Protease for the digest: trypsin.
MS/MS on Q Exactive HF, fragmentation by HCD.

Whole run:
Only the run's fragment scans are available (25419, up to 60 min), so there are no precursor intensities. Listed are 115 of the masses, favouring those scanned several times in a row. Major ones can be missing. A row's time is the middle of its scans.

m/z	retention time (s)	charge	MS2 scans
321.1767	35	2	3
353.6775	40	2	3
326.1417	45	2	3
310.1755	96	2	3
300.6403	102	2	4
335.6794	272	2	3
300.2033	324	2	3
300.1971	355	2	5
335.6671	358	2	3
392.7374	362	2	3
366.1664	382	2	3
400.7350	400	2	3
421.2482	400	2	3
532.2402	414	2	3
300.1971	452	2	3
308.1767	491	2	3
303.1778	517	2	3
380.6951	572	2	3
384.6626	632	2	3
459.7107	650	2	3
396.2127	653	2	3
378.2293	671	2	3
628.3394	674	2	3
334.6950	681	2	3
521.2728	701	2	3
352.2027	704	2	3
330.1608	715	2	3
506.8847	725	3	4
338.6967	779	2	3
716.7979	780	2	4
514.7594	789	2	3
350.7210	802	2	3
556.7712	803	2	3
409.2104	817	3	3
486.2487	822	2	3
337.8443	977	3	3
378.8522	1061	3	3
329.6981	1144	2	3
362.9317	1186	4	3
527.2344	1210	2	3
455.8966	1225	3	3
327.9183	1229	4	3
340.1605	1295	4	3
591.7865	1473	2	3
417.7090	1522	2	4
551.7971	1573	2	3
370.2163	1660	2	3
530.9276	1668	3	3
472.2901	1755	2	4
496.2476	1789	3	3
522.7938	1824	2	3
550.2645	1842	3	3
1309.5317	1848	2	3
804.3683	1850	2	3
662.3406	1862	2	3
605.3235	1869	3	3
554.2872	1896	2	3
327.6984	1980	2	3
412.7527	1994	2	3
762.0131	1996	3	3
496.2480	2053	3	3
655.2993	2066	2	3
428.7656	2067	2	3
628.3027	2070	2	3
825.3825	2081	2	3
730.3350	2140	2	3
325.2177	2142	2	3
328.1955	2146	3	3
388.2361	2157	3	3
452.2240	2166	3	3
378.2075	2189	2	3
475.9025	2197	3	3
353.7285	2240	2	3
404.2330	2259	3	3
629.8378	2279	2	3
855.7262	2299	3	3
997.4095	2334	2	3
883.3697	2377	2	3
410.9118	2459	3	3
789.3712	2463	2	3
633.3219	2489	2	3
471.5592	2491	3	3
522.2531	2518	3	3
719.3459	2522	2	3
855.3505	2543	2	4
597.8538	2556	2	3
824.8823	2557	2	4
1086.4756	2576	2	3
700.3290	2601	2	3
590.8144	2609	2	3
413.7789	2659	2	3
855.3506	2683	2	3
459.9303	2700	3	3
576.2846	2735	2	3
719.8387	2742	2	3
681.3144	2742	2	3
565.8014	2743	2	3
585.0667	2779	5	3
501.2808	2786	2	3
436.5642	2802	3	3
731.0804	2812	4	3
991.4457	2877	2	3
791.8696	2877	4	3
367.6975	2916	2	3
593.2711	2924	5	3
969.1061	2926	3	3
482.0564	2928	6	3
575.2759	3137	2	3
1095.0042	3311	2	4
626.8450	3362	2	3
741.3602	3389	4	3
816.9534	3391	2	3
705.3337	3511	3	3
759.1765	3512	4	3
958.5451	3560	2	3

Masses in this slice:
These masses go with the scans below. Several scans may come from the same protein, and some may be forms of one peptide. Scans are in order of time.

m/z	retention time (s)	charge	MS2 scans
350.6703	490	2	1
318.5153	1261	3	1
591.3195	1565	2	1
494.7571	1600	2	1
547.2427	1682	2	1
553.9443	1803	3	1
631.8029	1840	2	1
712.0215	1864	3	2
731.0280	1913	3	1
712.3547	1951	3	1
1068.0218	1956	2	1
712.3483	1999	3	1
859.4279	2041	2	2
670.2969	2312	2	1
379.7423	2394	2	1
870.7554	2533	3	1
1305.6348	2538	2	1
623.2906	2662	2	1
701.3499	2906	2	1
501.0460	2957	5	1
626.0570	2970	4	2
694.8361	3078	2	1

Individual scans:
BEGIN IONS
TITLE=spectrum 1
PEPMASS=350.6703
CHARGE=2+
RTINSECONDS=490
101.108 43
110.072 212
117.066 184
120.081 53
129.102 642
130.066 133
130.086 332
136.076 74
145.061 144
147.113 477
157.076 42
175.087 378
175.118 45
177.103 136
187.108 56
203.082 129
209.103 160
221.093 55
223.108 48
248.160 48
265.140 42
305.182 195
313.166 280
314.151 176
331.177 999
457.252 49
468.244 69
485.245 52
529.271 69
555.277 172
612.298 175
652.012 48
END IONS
Top hit: SGSYGTK selected as M+1 (99%)
Peak annotations: 101.108 -> imm. K, 117.066 -> a2, 129.102 -> y1-H2O, 130.086 -> y1-NH3, 136.076 -> imm. Y, 145.061 -> b2, 147.113 -> y1, 248.160 -> y2, 305.182 -> y3, 468.244 -> y4, 555.277 -> y5, 612.298 -> y6

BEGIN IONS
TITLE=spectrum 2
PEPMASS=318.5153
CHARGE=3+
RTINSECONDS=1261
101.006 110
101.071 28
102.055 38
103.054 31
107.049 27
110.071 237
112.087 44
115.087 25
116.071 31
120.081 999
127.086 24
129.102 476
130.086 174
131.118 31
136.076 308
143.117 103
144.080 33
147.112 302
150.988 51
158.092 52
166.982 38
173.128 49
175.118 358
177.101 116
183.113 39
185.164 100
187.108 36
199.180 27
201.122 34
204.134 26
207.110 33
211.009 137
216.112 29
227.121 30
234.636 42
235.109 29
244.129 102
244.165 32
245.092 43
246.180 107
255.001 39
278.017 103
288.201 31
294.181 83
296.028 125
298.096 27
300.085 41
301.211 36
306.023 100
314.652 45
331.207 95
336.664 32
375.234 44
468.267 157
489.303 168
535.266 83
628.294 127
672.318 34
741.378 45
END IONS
Top hit: VILC(+57.02)HGVR (99%)
Peak annotations: 110.071 -> imm. H, 112.087 -> imm. R-NH3, 158.092 -> y1-NH3, 175.118 -> y1, 185.164 -> a2, 234.636 -> y4^2, 314.652 -> y5^2, 331.207 -> y3, 468.267 -> y4, 628.294 -> y5, 741.378 -> y6

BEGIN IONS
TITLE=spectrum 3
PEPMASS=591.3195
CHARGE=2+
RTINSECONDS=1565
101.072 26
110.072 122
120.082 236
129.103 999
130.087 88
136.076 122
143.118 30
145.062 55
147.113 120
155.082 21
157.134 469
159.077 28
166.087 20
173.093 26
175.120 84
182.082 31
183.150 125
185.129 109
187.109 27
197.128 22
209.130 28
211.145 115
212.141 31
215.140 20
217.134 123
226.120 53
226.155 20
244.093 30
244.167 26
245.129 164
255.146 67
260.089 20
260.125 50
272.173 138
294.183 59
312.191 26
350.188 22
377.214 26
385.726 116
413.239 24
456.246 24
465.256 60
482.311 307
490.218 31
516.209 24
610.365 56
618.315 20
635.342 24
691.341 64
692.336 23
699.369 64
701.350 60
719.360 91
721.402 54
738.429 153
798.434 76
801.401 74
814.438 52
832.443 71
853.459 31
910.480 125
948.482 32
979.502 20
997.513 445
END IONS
Top hit: AISGDQQPLPR (99%)
Peak annotations: 101.072 -> imm. Q, 157.134 -> a2, 175.120 -> y1, 185.129 -> b2, 244.167 -> a3, 255.146 -> y2-NH3, 260.089 -> internal SGD, 272.173 -> y2, 482.311 -> y4, 610.365 -> y5, 721.402 -> y6-NH3, 738.429 -> y6, 853.459 -> y7, 979.502 -> y9-H2O, 997.513 -> y9

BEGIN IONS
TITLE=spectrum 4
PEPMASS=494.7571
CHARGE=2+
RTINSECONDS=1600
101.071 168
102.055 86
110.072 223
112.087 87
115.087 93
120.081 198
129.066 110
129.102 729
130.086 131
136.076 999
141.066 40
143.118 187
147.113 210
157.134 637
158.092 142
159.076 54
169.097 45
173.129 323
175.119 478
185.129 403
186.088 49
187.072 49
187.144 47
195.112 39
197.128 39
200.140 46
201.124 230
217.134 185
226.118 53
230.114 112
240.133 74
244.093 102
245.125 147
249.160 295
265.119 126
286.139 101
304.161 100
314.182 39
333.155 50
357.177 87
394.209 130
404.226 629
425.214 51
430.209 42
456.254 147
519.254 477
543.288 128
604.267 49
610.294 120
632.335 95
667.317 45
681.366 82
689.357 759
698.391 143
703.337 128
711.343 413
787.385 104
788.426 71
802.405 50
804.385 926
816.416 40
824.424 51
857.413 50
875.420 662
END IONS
Top hit: IADGLDAASR (99%)
Peak annotations: 112.087 -> imm. R-NH3, 141.066 -> internal AS-H2O, 157.134 -> a2, 158.092 -> y1-NH3, 159.076 -> internal AS, 175.119 -> y1, 185.129 -> b2, 187.072 -> internal AD, 230.114 -> internal AAS, 244.093 -> internal ADG, 245.125 -> y2-NH3, 286.139 -> internal DGL, 357.177 -> b4, 404.226 -> y4, 519.254 -> y5, 632.335 -> y6, 689.357 -> y7, 804.385 -> y8, 857.413 -> y9-H2O, 875.420 -> y9

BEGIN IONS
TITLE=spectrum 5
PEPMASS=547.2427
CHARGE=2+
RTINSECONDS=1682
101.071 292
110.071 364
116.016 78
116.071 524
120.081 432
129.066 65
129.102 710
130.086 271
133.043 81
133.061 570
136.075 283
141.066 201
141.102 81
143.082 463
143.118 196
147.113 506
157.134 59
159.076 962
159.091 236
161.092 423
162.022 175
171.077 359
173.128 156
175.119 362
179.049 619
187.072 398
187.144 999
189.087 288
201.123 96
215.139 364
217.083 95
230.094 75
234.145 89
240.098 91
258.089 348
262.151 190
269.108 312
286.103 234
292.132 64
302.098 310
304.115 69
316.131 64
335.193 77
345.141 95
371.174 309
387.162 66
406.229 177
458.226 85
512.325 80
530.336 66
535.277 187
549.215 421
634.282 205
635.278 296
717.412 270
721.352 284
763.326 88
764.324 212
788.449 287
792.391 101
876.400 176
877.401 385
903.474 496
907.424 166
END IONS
Top hit: DADAWEATSK (99%)
Peak annotations: 129.102 -> y1-H2O, 130.086 -> y1-NH3, 147.113 -> y1, 159.076 -> a2, 159.091 -> imm. W, 187.072 -> b2, 234.145 -> y2, 302.098 -> b3, 335.193 -> y3, 406.229 -> y4, 535.277 -> y5, 721.352 -> y6, 792.391 -> y7, 907.424 -> y8

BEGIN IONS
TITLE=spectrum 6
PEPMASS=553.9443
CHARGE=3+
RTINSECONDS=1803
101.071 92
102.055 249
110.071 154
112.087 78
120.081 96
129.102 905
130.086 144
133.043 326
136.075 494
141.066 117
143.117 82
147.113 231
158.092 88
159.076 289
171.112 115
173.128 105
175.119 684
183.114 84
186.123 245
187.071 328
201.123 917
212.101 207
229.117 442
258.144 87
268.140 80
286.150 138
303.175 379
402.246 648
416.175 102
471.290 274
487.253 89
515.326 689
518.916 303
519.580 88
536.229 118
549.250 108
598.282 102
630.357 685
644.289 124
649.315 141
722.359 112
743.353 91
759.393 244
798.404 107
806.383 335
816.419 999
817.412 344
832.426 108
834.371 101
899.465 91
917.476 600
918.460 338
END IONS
Top hit: no confident match

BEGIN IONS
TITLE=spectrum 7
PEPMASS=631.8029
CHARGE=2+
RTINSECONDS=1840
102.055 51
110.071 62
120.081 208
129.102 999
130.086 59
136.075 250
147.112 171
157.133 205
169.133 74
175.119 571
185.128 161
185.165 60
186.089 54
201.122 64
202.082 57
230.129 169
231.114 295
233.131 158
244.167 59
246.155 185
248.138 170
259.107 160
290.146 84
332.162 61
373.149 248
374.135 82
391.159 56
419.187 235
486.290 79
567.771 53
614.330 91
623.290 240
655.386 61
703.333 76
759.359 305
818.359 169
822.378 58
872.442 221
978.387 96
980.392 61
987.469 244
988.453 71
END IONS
Top hit: QFDLKPDEDR (99%)
Peak annotations: 102.055 -> imm. E, 120.081 -> imm. F, 175.119 -> y1, 248.138 -> a2, 259.107 -> b2-NH3, 290.146 -> y2, 373.149 -> b3-H2O, 374.135 -> b3-NH3, 391.159 -> b3, 419.187 -> y3, 567.771 -> y9^2, 614.330 -> b5-H2O, 623.290 -> precursor-NH3^2, 759.359 -> y6, 872.442 -> y7, 987.469 -> y8

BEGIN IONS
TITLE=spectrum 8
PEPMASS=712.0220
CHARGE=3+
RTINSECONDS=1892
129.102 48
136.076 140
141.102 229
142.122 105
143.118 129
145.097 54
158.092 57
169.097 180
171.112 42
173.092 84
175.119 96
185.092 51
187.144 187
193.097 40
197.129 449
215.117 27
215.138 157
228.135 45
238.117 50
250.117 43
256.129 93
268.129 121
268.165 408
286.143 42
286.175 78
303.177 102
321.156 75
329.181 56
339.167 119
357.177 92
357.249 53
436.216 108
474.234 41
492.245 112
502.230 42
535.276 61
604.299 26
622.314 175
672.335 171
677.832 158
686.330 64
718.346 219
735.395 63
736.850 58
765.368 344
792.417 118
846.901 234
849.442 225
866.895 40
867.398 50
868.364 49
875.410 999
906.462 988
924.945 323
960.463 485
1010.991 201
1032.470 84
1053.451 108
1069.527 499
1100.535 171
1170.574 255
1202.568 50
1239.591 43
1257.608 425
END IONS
Top hit: ITAVGYGESRPVADNATEAGR (99%)
Peak annotations: 136.076 -> imm. Y, 143.118 -> internal AV-CO, 145.097 -> internal TA-CO, 158.092 -> y1-NH3, 171.112 -> internal AV, 173.092 -> internal TA, 175.119 -> y1, 187.144 -> a2, 197.129 -> b2-H2O, 215.117 -> y2-NH3, 215.138 -> b2, 228.135 -> internal AVG, 268.165 -> b3-H2O, 286.175 -> b3, 303.177 -> y3, 329.181 -> internal TAVG, 604.299 -> y6, 672.335 -> y13^2, 718.346 -> y7, 736.850 -> y14^2, 765.368 -> y15^2, 846.901 -> y16^2, 866.895 -> y17-NH3^2, 867.398 -> y17-NH3^2 M+1, 875.410 -> y17^2, 924.945 -> y18^2, 960.463 -> y19^2, 1010.991 -> y20^2, 1100.535 -> y11

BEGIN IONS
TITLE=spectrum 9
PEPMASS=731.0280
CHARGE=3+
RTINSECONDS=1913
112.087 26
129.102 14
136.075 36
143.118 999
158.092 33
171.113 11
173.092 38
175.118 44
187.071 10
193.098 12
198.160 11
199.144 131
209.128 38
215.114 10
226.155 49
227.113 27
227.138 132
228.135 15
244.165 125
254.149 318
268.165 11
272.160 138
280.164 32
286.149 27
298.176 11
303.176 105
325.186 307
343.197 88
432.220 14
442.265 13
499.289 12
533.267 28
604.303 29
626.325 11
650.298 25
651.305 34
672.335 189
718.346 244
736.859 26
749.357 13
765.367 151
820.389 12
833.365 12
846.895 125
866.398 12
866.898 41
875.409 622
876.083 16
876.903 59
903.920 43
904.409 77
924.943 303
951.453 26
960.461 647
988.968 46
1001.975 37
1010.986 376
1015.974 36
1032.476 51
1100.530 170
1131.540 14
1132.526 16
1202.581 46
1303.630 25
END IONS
Relative to scan 8, this peptide measures about 57.02 Da heavier. Recurring here: that scan's y13^2, y14^2, y15^2, y16^2, y17^2, y18^2, y19^2 and y20^2. Shifted by that mass: scan 8's b2 to 272.160, b3 to 343.197.
Top hit: (+57.02)-ITAVGYGESRPVADNATEAGR (90%)
Peak annotations: 112.087 -> imm. R-NH3, 136.075 -> imm. Y, 143.118 -> a1, 158.092 -> y1-NH3, 171.113 -> b1, 173.092 -> internal TA, 175.118 -> y1, 187.071 -> internal GE, 215.114 -> y2-NH3, 228.135 -> internal AVG, 244.165 -> a2, 254.149 -> b2-H2O, 268.165 -> internal PVA, 272.160 -> b2, 286.149 -> y3-NH3, 303.176 -> y3, 325.186 -> b3-H2O, 343.197 -> b3, 432.220 -> y4, 442.265 -> b4, 499.289 -> b5, 533.267 -> y5, 604.303 -> y6, 672.335 -> y13^2, 718.346 -> y7, 736.859 -> y14^2, 765.367 -> y15^2, 833.365 -> y8, 846.895 -> y16^2, 866.398 -> y17-H2O^2, 866.898 -> y17-NH3^2, 875.409 -> y17^2, 904.409 -> y9, 924.943 -> y18^2, 951.453 -> y19-H2O^2, 960.461 -> y19^2, 1001.975 -> y20-H2O^2, 1010.986 -> y20^2, 1100.530 -> y11

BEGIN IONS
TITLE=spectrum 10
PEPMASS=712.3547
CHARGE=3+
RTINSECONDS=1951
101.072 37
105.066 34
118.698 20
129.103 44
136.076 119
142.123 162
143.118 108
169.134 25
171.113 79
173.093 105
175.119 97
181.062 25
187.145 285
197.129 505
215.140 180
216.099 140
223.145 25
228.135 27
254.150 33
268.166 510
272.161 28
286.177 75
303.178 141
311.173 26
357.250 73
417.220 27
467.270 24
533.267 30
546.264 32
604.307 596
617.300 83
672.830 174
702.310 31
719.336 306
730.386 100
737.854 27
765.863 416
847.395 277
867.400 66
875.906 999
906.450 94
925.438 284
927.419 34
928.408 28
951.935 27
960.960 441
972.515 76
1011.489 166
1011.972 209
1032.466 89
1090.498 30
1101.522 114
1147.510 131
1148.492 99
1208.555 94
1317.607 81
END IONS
Compared with scan 8, this peptide measures about 1.00 Da heavier. The peaks in common include that scan's b2, b3, y1, y3 and y6. Moved by the same mass, divided by the ion's charge: that scan's y7 to 719.336, y11 to 1101.522, y13^2 to 672.830, y15^2 to 765.863, y16^2 to 847.395.
Top hit: ITAVGYGESRPVADN(+0.98)ATEAGR (90%)
Peak annotations: 136.076 -> imm. Y, 143.118 -> internal AV-CO, 171.113 -> internal AV, 173.093 -> internal TA, 175.119 -> y1, 187.145 -> a2, 197.129 -> b2-H2O, 215.140 -> b2, 228.135 -> internal AVG, 254.150 -> internal TAV-H2O, 268.166 -> b3-H2O, 272.161 -> internal TAV, 286.177 -> b3, 303.178 -> y3, 533.267 -> y5, 604.307 -> y6, 617.300 -> y18^3, 672.830 -> y13^2, 702.310 -> y7-NH3, 719.336 -> y7, 765.863 -> y15^2, 847.395 -> y16^2, 867.400 -> y17-NH3^2, 875.906 -> y17^2, 925.438 -> y18^2, 960.960 -> y19^2, 1011.489 -> y20^2, 1101.522 -> y11

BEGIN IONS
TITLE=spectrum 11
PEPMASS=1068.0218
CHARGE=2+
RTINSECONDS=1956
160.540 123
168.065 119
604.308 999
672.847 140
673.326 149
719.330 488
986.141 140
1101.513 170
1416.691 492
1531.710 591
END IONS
The same neutral mass as scan 10, at another charge and at about the same time. Shared peaks include scan 10's y6, y7 and y11.
Top hit: ITAVGYGESRPVADN(+0.98)ATEAGR (60%)
Peak annotations: 604.308 -> y6, 719.330 -> y7, 1101.513 -> y11, 1416.691 -> b14, 1531.710 -> b15

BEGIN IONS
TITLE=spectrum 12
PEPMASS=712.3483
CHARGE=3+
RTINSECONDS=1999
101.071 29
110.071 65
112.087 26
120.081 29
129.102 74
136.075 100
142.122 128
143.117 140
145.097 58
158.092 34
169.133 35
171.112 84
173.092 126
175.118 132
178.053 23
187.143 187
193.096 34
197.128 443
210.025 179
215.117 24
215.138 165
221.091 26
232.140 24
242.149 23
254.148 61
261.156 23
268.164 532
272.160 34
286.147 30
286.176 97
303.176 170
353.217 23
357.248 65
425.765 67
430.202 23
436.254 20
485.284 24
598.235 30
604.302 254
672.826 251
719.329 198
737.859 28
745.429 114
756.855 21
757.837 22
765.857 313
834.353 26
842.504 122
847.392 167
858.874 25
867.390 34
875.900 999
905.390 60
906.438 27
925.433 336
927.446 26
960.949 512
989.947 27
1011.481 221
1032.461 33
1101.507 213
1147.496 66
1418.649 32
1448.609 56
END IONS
Same precursor as scan 10. Recurring here: scan 10's y11, y13^2, y15^2, y16^2, y17^2, y18^2, y19^2 and y20^2.
Top hit: ITAVGYGESRPVADN(+0.98)ATEAGR (99%)
Peak annotations: 112.087 -> imm. R-NH3, 136.075 -> imm. Y, 143.117 -> internal AV-CO, 145.097 -> internal TA-CO, 158.092 -> y1-NH3, 171.112 -> internal AV, 173.092 -> internal TA, 175.118 -> y1, 187.143 -> a2, 193.096 -> internal GY-CO, 197.128 -> b2-H2O, 215.138 -> b2, 221.091 -> internal GY, 232.140 -> y2, 254.148 -> internal TAV-H2O, 268.164 -> b3-H2O, 272.160 -> internal TAV, 286.147 -> y3-NH3, 286.176 -> b3, 303.176 -> y3, 430.202 -> internal GESR, 604.302 -> y6, 672.826 -> y13^2, 719.329 -> y7, 756.855 -> y15-H2O^2, 765.857 -> y15^2, 834.353 -> y8, 847.392 -> y16^2, 867.390 -> y17-NH3^2, 875.900 -> y17^2, 905.390 -> y9, 925.433 -> y18^2, 960.949 -> y19^2, 1011.481 -> y20^2, 1101.507 -> y11

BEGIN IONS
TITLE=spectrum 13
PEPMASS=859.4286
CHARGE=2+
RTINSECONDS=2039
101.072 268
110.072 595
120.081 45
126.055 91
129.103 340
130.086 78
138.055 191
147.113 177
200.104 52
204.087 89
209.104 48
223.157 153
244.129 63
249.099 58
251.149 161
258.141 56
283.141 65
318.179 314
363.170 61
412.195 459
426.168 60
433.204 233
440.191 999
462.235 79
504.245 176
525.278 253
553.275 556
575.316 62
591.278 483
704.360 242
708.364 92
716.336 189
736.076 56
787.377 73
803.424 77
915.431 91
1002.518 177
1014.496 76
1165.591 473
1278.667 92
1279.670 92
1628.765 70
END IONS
Top hit: SSQHIYAQVISADGNK (99%)
Peak annotations: 101.072 -> imm. Q, 110.072 -> imm. H, 129.103 -> y1-H2O, 130.086 -> y1-NH3, 147.113 -> y1, 200.104 -> internal AQ, 223.157 -> internal HI-CO, 244.129 -> y2-NH3, 251.149 -> internal HI, 318.179 -> y3, 363.170 -> internal YAQ, 412.195 -> a4, 433.204 -> y4, 440.191 -> b4, 462.235 -> internal YAQV, 504.245 -> y5, 525.278 -> a5, 553.275 -> b5, 591.278 -> y6, 704.360 -> y7, 708.364 -> y13^2, 716.336 -> b6, 787.377 -> b7, 803.424 -> y8, 915.431 -> b8, 1002.518 -> y10, 1014.496 -> b9, 1165.591 -> y11, 1278.667 -> y12, 1279.670 -> y12 M+1

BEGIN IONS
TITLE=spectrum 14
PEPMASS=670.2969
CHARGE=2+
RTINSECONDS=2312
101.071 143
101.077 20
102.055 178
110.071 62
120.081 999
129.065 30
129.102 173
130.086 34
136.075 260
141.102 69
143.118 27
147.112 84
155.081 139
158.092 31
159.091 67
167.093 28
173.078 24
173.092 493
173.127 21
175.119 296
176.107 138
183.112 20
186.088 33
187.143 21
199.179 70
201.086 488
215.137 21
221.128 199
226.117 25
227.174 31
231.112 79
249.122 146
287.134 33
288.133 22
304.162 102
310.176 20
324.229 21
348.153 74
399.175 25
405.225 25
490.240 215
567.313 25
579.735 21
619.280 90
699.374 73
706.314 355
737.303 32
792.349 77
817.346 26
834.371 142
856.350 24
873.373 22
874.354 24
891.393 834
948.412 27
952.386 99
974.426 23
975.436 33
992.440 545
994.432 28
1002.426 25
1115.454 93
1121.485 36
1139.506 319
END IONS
Top hit: AEFTGQSEWER (99%)
Peak annotations: 101.071 -> imm. Q, 102.055 -> imm. E, 120.081 -> imm. F, 158.092 -> y1-NH3, 159.091 -> imm. W, 173.092 -> a2, 175.119 -> y1, 186.088 -> internal GQ, 201.086 -> b2, 221.128 -> internal FT-CO, 231.112 -> internal FT-H2O, 249.122 -> internal FT, 287.134 -> y2-NH3, 304.162 -> y2, 348.153 -> b3, 490.240 -> y3, 619.280 -> y4, 706.314 -> y5, 817.346 -> y6-NH3, 834.371 -> y6, 891.393 -> y7, 974.426 -> y8-H2O, 992.440 -> y8, 1139.506 -> y9

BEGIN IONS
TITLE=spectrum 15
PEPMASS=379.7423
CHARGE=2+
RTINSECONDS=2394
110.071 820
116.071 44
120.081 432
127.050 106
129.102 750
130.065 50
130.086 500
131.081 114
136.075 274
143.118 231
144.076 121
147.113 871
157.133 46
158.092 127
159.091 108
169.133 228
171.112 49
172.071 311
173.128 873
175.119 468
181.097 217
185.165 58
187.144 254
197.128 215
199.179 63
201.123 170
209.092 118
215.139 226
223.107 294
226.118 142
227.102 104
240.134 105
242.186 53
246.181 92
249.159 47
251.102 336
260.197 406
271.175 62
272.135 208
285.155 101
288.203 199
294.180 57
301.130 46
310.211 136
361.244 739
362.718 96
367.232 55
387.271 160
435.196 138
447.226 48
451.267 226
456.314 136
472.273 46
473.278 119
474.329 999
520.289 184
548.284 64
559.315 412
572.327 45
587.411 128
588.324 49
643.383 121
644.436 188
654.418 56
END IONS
Top hit: NGLITLK (99%)
Peak annotations: 129.102 -> y1-H2O, 130.086 -> y1-NH3, 144.076 -> a2, 147.113 -> y1, 172.071 -> b2, 242.186 -> y2-H2O, 260.197 -> y2, 285.155 -> b3, 361.244 -> y3, 456.314 -> y4-H2O, 474.329 -> y4, 587.411 -> y5, 644.436 -> y6

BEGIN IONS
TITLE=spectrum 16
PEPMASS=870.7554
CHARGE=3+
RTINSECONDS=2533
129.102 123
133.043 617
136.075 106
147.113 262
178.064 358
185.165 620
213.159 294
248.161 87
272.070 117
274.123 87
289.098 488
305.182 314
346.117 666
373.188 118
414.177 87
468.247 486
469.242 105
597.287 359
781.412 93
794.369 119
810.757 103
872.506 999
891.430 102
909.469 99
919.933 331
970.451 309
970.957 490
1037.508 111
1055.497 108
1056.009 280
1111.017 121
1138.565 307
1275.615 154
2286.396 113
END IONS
Top hit: VIC(+57.02)QGITGSQGSFHTQQAIEYGTK (99%)
Peak annotations: 129.102 -> y1-H2O, 133.043 -> imm. C(cam), 136.075 -> imm. Y, 147.113 -> y1, 185.165 -> a2, 213.159 -> b2, 248.161 -> y2, 274.123 -> internal IC(+57.02), 289.098 -> internal C(+57.02)Q, 305.182 -> y3, 346.117 -> internal C(+57.02)QG, 373.188 -> b3, 468.247 -> y4, 597.287 -> y5, 781.412 -> y7, 891.430 -> y16^2, 909.469 -> y8, 919.933 -> y17^2, 970.451 -> y18^2, 970.957 -> y18^2 M+1, 1037.508 -> y9, 1055.497 -> y20^2, 1111.017 -> y21-NH3^2, 1138.565 -> y10, 1275.615 -> y11

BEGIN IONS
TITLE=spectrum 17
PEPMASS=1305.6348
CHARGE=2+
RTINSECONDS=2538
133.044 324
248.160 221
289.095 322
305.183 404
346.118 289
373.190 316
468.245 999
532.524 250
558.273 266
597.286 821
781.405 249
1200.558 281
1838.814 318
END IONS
The same neutral mass as scan 16, at another charge and at about the same time. Shared peaks include scan 16's b3, y2, y3, y4, y5 and y7.
Top hit: VIC(+57.02)QGITGSQGSFHTQQAIEYGTK (90%)
Peak annotations: 133.044 -> imm. C(cam), 248.160 -> y2, 289.095 -> internal C(+57.02)Q, 305.183 -> y3, 346.118 -> internal C(+57.02)QG, 373.190 -> b3, 468.245 -> y4, 558.273 -> b5, 597.286 -> y5, 781.405 -> y7

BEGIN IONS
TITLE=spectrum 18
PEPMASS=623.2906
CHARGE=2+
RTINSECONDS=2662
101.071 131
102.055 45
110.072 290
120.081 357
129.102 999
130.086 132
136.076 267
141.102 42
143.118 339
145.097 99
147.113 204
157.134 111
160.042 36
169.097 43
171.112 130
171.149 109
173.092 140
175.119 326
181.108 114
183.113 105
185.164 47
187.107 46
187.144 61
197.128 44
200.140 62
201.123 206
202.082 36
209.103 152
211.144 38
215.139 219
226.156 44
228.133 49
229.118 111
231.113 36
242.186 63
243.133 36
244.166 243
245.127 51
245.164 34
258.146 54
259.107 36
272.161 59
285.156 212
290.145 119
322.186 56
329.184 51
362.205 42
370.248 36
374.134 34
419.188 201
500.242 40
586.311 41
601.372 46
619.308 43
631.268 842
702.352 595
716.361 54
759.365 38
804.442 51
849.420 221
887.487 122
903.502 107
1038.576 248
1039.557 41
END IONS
Relative to scan 7, the neutral mass is about 17.02 Da lighter. The peaks in common include that scan's y1, y2, y3 and y6. Moved by the same mass: scan 7's b3 to 374.134.
Top hit: (-17.03)-QFDLKPDEDR (99%)
Peak annotations: 101.071 -> imm. Q, 102.055 -> imm. E, 120.081 -> imm. F, 175.119 -> y1, 231.113 -> a2, 259.107 -> b2, 290.145 -> y2, 374.134 -> b3, 419.188 -> y3, 631.268 -> y5, 759.365 -> y6

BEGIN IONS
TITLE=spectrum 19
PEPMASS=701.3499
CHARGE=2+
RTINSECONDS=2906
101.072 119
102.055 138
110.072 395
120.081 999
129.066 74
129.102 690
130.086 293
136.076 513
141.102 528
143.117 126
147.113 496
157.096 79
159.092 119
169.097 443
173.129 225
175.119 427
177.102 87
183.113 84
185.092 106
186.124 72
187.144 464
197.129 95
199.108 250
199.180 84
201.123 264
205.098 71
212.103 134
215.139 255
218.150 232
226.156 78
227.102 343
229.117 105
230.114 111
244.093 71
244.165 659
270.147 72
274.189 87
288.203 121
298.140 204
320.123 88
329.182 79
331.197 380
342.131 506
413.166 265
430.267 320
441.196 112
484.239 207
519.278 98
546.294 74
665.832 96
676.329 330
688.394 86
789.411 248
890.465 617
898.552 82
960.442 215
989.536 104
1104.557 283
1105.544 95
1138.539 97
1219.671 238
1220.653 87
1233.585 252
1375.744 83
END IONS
Top hit: APEDVTLMDVSPK (99%)
Peak annotations: 102.055 -> imm. E, 129.102 -> y1-H2O, 130.086 -> y1-NH3, 141.102 -> a2, 147.113 -> y1, 169.097 -> b2, 226.156 -> y2-H2O, 244.165 -> y2, 270.147 -> a3, 298.140 -> b3, 331.197 -> y3, 342.131 -> internal PED, 413.166 -> b4, 430.267 -> y4, 441.196 -> internal PEDV, 665.832 -> y12^2, 676.329 -> y6, 789.411 -> y7, 890.465 -> y8, 989.536 -> y9, 1104.557 -> y10

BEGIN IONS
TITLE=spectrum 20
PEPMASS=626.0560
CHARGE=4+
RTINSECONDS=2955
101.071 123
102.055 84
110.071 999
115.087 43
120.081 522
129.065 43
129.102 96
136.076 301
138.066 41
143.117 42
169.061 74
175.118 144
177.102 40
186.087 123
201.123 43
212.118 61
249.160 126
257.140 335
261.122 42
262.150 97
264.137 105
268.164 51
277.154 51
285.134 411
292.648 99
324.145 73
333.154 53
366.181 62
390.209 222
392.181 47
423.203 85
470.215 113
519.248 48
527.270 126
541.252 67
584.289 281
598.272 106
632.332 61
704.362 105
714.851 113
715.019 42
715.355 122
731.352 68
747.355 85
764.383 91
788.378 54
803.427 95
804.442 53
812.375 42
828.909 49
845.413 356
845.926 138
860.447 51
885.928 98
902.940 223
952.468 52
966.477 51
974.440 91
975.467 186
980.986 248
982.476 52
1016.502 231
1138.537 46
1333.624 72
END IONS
Top hit: HFGQAGVDSLRPYVEGGFGHQSR (99%)
Peak annotations: 101.071 -> imm. Q, 102.055 -> imm. E, 110.071 -> imm. H, 120.081 -> imm. F, 129.065 -> internal AG, 136.076 -> imm. Y, 175.118 -> y1, 186.087 -> internal GQ, 201.123 -> internal SL, 257.140 -> a2, 261.122 -> internal PY, 262.150 -> y2, 264.137 -> y4^2, 285.134 -> b2, 292.648 -> y5^2, 324.145 -> b3-H2O, 333.154 -> internal FGQ, 366.181 -> y6^2, 390.209 -> y3, 392.181 -> internal YVE, 423.203 -> y8^2, 470.215 -> b4, 527.270 -> y4, 541.252 -> b5, 584.289 -> y5, 598.272 -> b6, 714.851 -> b13^2, 715.355 -> b13^2 M+1, 731.352 -> y6, 747.355 -> b21^3, 764.383 -> b14^2, 788.378 -> y7, 812.375 -> b8, 828.909 -> b15^2, 885.928 -> b17^2, 902.940 -> y16^2, 952.468 -> y17^2, 974.440 -> y9, 980.986 -> y18^2, 1016.502 -> y19^2, 1333.624 -> y12

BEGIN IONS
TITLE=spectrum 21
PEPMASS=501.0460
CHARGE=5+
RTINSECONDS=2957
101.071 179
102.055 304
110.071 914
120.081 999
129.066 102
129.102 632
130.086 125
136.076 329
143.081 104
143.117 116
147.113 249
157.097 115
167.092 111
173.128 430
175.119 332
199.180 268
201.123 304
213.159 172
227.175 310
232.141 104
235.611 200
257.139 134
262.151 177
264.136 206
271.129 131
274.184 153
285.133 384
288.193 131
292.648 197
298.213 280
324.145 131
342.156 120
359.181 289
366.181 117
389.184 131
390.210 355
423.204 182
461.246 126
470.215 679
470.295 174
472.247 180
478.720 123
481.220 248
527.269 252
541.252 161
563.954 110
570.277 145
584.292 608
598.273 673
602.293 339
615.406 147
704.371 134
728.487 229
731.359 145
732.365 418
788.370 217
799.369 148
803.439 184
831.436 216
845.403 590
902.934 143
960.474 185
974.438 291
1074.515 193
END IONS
Same neutral mass as scan 20, at another charge and at about the same time. Shared peaks include that scan's y5, y5^2, y6, y6^2, y7, y8^2, y9 and y16^2.
Top hit: HFGQAGVDSLRPYVEGGFGHQSR (99%)
Peak annotations: 101.071 -> imm. Q, 102.055 -> imm. E, 110.071 -> imm. H, 120.081 -> imm. F, 129.066 -> internal AG, 129.102 -> internal GV-CO, 136.076 -> imm. Y, 157.097 -> internal GV, 173.128 -> internal SL-CO, 175.119 -> y1, 201.123 -> internal SL, 235.611 -> b4^2, 257.139 -> a2, 262.151 -> y2, 264.136 -> y4^2, 271.129 -> b5^2, 285.133 -> b2, 292.648 -> y5^2, 324.145 -> b3-H2O, 342.156 -> b3, 366.181 -> y6^2, 390.210 -> y3, 423.204 -> y8^2, 470.215 -> b4, 478.720 -> y9-H2O^2, 527.269 -> y4, 541.252 -> b5, 563.954 -> y15^3, 570.277 -> a6, 584.292 -> y5, 598.273 -> b6, 602.293 -> y16^3, 731.359 -> y6, 788.370 -> y7, 845.403 -> y8, 902.934 -> y16^2, 974.438 -> y9

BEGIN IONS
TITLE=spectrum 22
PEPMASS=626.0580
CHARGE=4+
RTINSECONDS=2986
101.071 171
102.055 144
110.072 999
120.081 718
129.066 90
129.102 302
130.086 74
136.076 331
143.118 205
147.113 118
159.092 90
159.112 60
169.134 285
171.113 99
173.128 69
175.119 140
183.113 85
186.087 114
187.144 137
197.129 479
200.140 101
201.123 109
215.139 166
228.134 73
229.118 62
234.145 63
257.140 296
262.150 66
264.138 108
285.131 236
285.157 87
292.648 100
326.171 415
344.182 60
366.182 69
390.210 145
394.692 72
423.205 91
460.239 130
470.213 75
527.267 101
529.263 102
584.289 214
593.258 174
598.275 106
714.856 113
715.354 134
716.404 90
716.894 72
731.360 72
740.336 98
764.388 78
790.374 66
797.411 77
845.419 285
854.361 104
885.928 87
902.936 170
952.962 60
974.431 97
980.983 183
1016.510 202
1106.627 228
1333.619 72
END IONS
Same precursor as scan 20. The peaks in common include that scan's y6, y6^2, y8^2, y9, y12, y16^2, y18^2 and y19^2.
Top hit: HFGQAGVDSLRPYVEGGFGHQSR (99%)
Peak annotations: 101.071 -> imm. Q, 102.055 -> imm. E, 110.072 -> imm. H, 120.081 -> imm. F, 129.066 -> internal AG, 136.076 -> imm. Y, 173.128 -> internal SL-CO, 175.119 -> y1, 183.113 -> internal SL-H2O, 186.087 -> internal GQ, 201.123 -> internal SL, 228.134 -> internal AGV, 229.118 -> internal VE, 257.140 -> a2, 262.150 -> y2, 264.138 -> y4^2, 285.131 -> b2, 292.648 -> y5^2, 366.182 -> y6^2, 390.210 -> y3, 394.692 -> y7^2, 423.205 -> y8^2, 470.213 -> b4, 527.267 -> y4, 584.289 -> y5, 598.275 -> b6, 714.856 -> b13^2, 715.354 -> b13^2 M+1, 731.360 -> y6, 764.388 -> b14^2, 845.419 -> y15^2, 885.928 -> b17^2, 902.936 -> y16^2, 974.431 -> y9, 980.983 -> y18^2, 1016.510 -> y19^2, 1333.619 -> y12

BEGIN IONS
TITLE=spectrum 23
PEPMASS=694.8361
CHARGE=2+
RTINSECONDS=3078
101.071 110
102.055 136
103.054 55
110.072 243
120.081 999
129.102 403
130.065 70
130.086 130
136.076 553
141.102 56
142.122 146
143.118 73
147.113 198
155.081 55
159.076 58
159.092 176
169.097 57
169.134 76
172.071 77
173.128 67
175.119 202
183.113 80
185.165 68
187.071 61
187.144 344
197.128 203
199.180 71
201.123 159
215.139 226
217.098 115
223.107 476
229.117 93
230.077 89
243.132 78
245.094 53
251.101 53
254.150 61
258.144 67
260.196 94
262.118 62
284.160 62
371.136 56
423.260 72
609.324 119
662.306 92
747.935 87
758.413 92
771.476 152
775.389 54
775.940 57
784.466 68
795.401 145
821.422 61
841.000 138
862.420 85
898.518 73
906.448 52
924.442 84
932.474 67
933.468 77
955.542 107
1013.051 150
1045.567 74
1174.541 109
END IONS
Top hit: ITSYEWGEYIK (90%)
Peak annotations: 102.055 -> imm. E, 129.102 -> y1-H2O, 130.086 -> y1-NH3, 136.076 -> imm. Y, 147.113 -> y1, 159.092 -> imm. W, 187.144 -> a2, 197.128 -> b2-H2O, 215.139 -> b2, 260.196 -> y2, 284.160 -> b3-H2O, 423.260 -> y3, 609.324 -> y5, 795.401 -> y6, 924.442 -> y7, 1174.541 -> y9

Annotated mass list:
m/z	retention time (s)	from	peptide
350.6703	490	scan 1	SGSYGTK selected as M+1
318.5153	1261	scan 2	VILC(+57.02)HGVR
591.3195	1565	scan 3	AISGDQQPLPR
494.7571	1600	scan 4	IADGLDAASR
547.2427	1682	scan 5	DADAWEATSK
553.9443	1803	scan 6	no label
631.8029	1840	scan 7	QFDLKPDEDR
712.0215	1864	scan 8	ITAVGYGESRPVADNATEAGR
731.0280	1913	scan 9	(+57.02)-ITAVGYGESRPVADNATEAGR
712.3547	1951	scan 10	ITAVGYGESRPVADN(+0.98)ATEAGR
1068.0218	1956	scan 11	ITAVGYGESRPVADN(+0.98)ATEAGR (uncertain)
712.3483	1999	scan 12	ITAVGYGESRPVADN(+0.98)ATEAGR
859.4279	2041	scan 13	SSQHIYAQVISADGNK
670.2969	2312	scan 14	AEFTGQSEWER
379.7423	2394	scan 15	NGLITLK
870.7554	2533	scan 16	VIC(+57.02)QGITGSQGSFHTQQAIEYGTK
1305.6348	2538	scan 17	VIC(+57.02)QGITGSQGSFHTQQAIEYGTK
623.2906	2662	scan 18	(-17.03)-QFDLKPDEDR
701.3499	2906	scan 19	APEDVTLMDVSPK
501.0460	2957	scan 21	HFGQAGVDSLRPYVEGGFGHQSR
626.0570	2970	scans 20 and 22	HFGQAGVDSLRPYVEGGFGHQSR
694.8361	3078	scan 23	ITSYEWGEYIK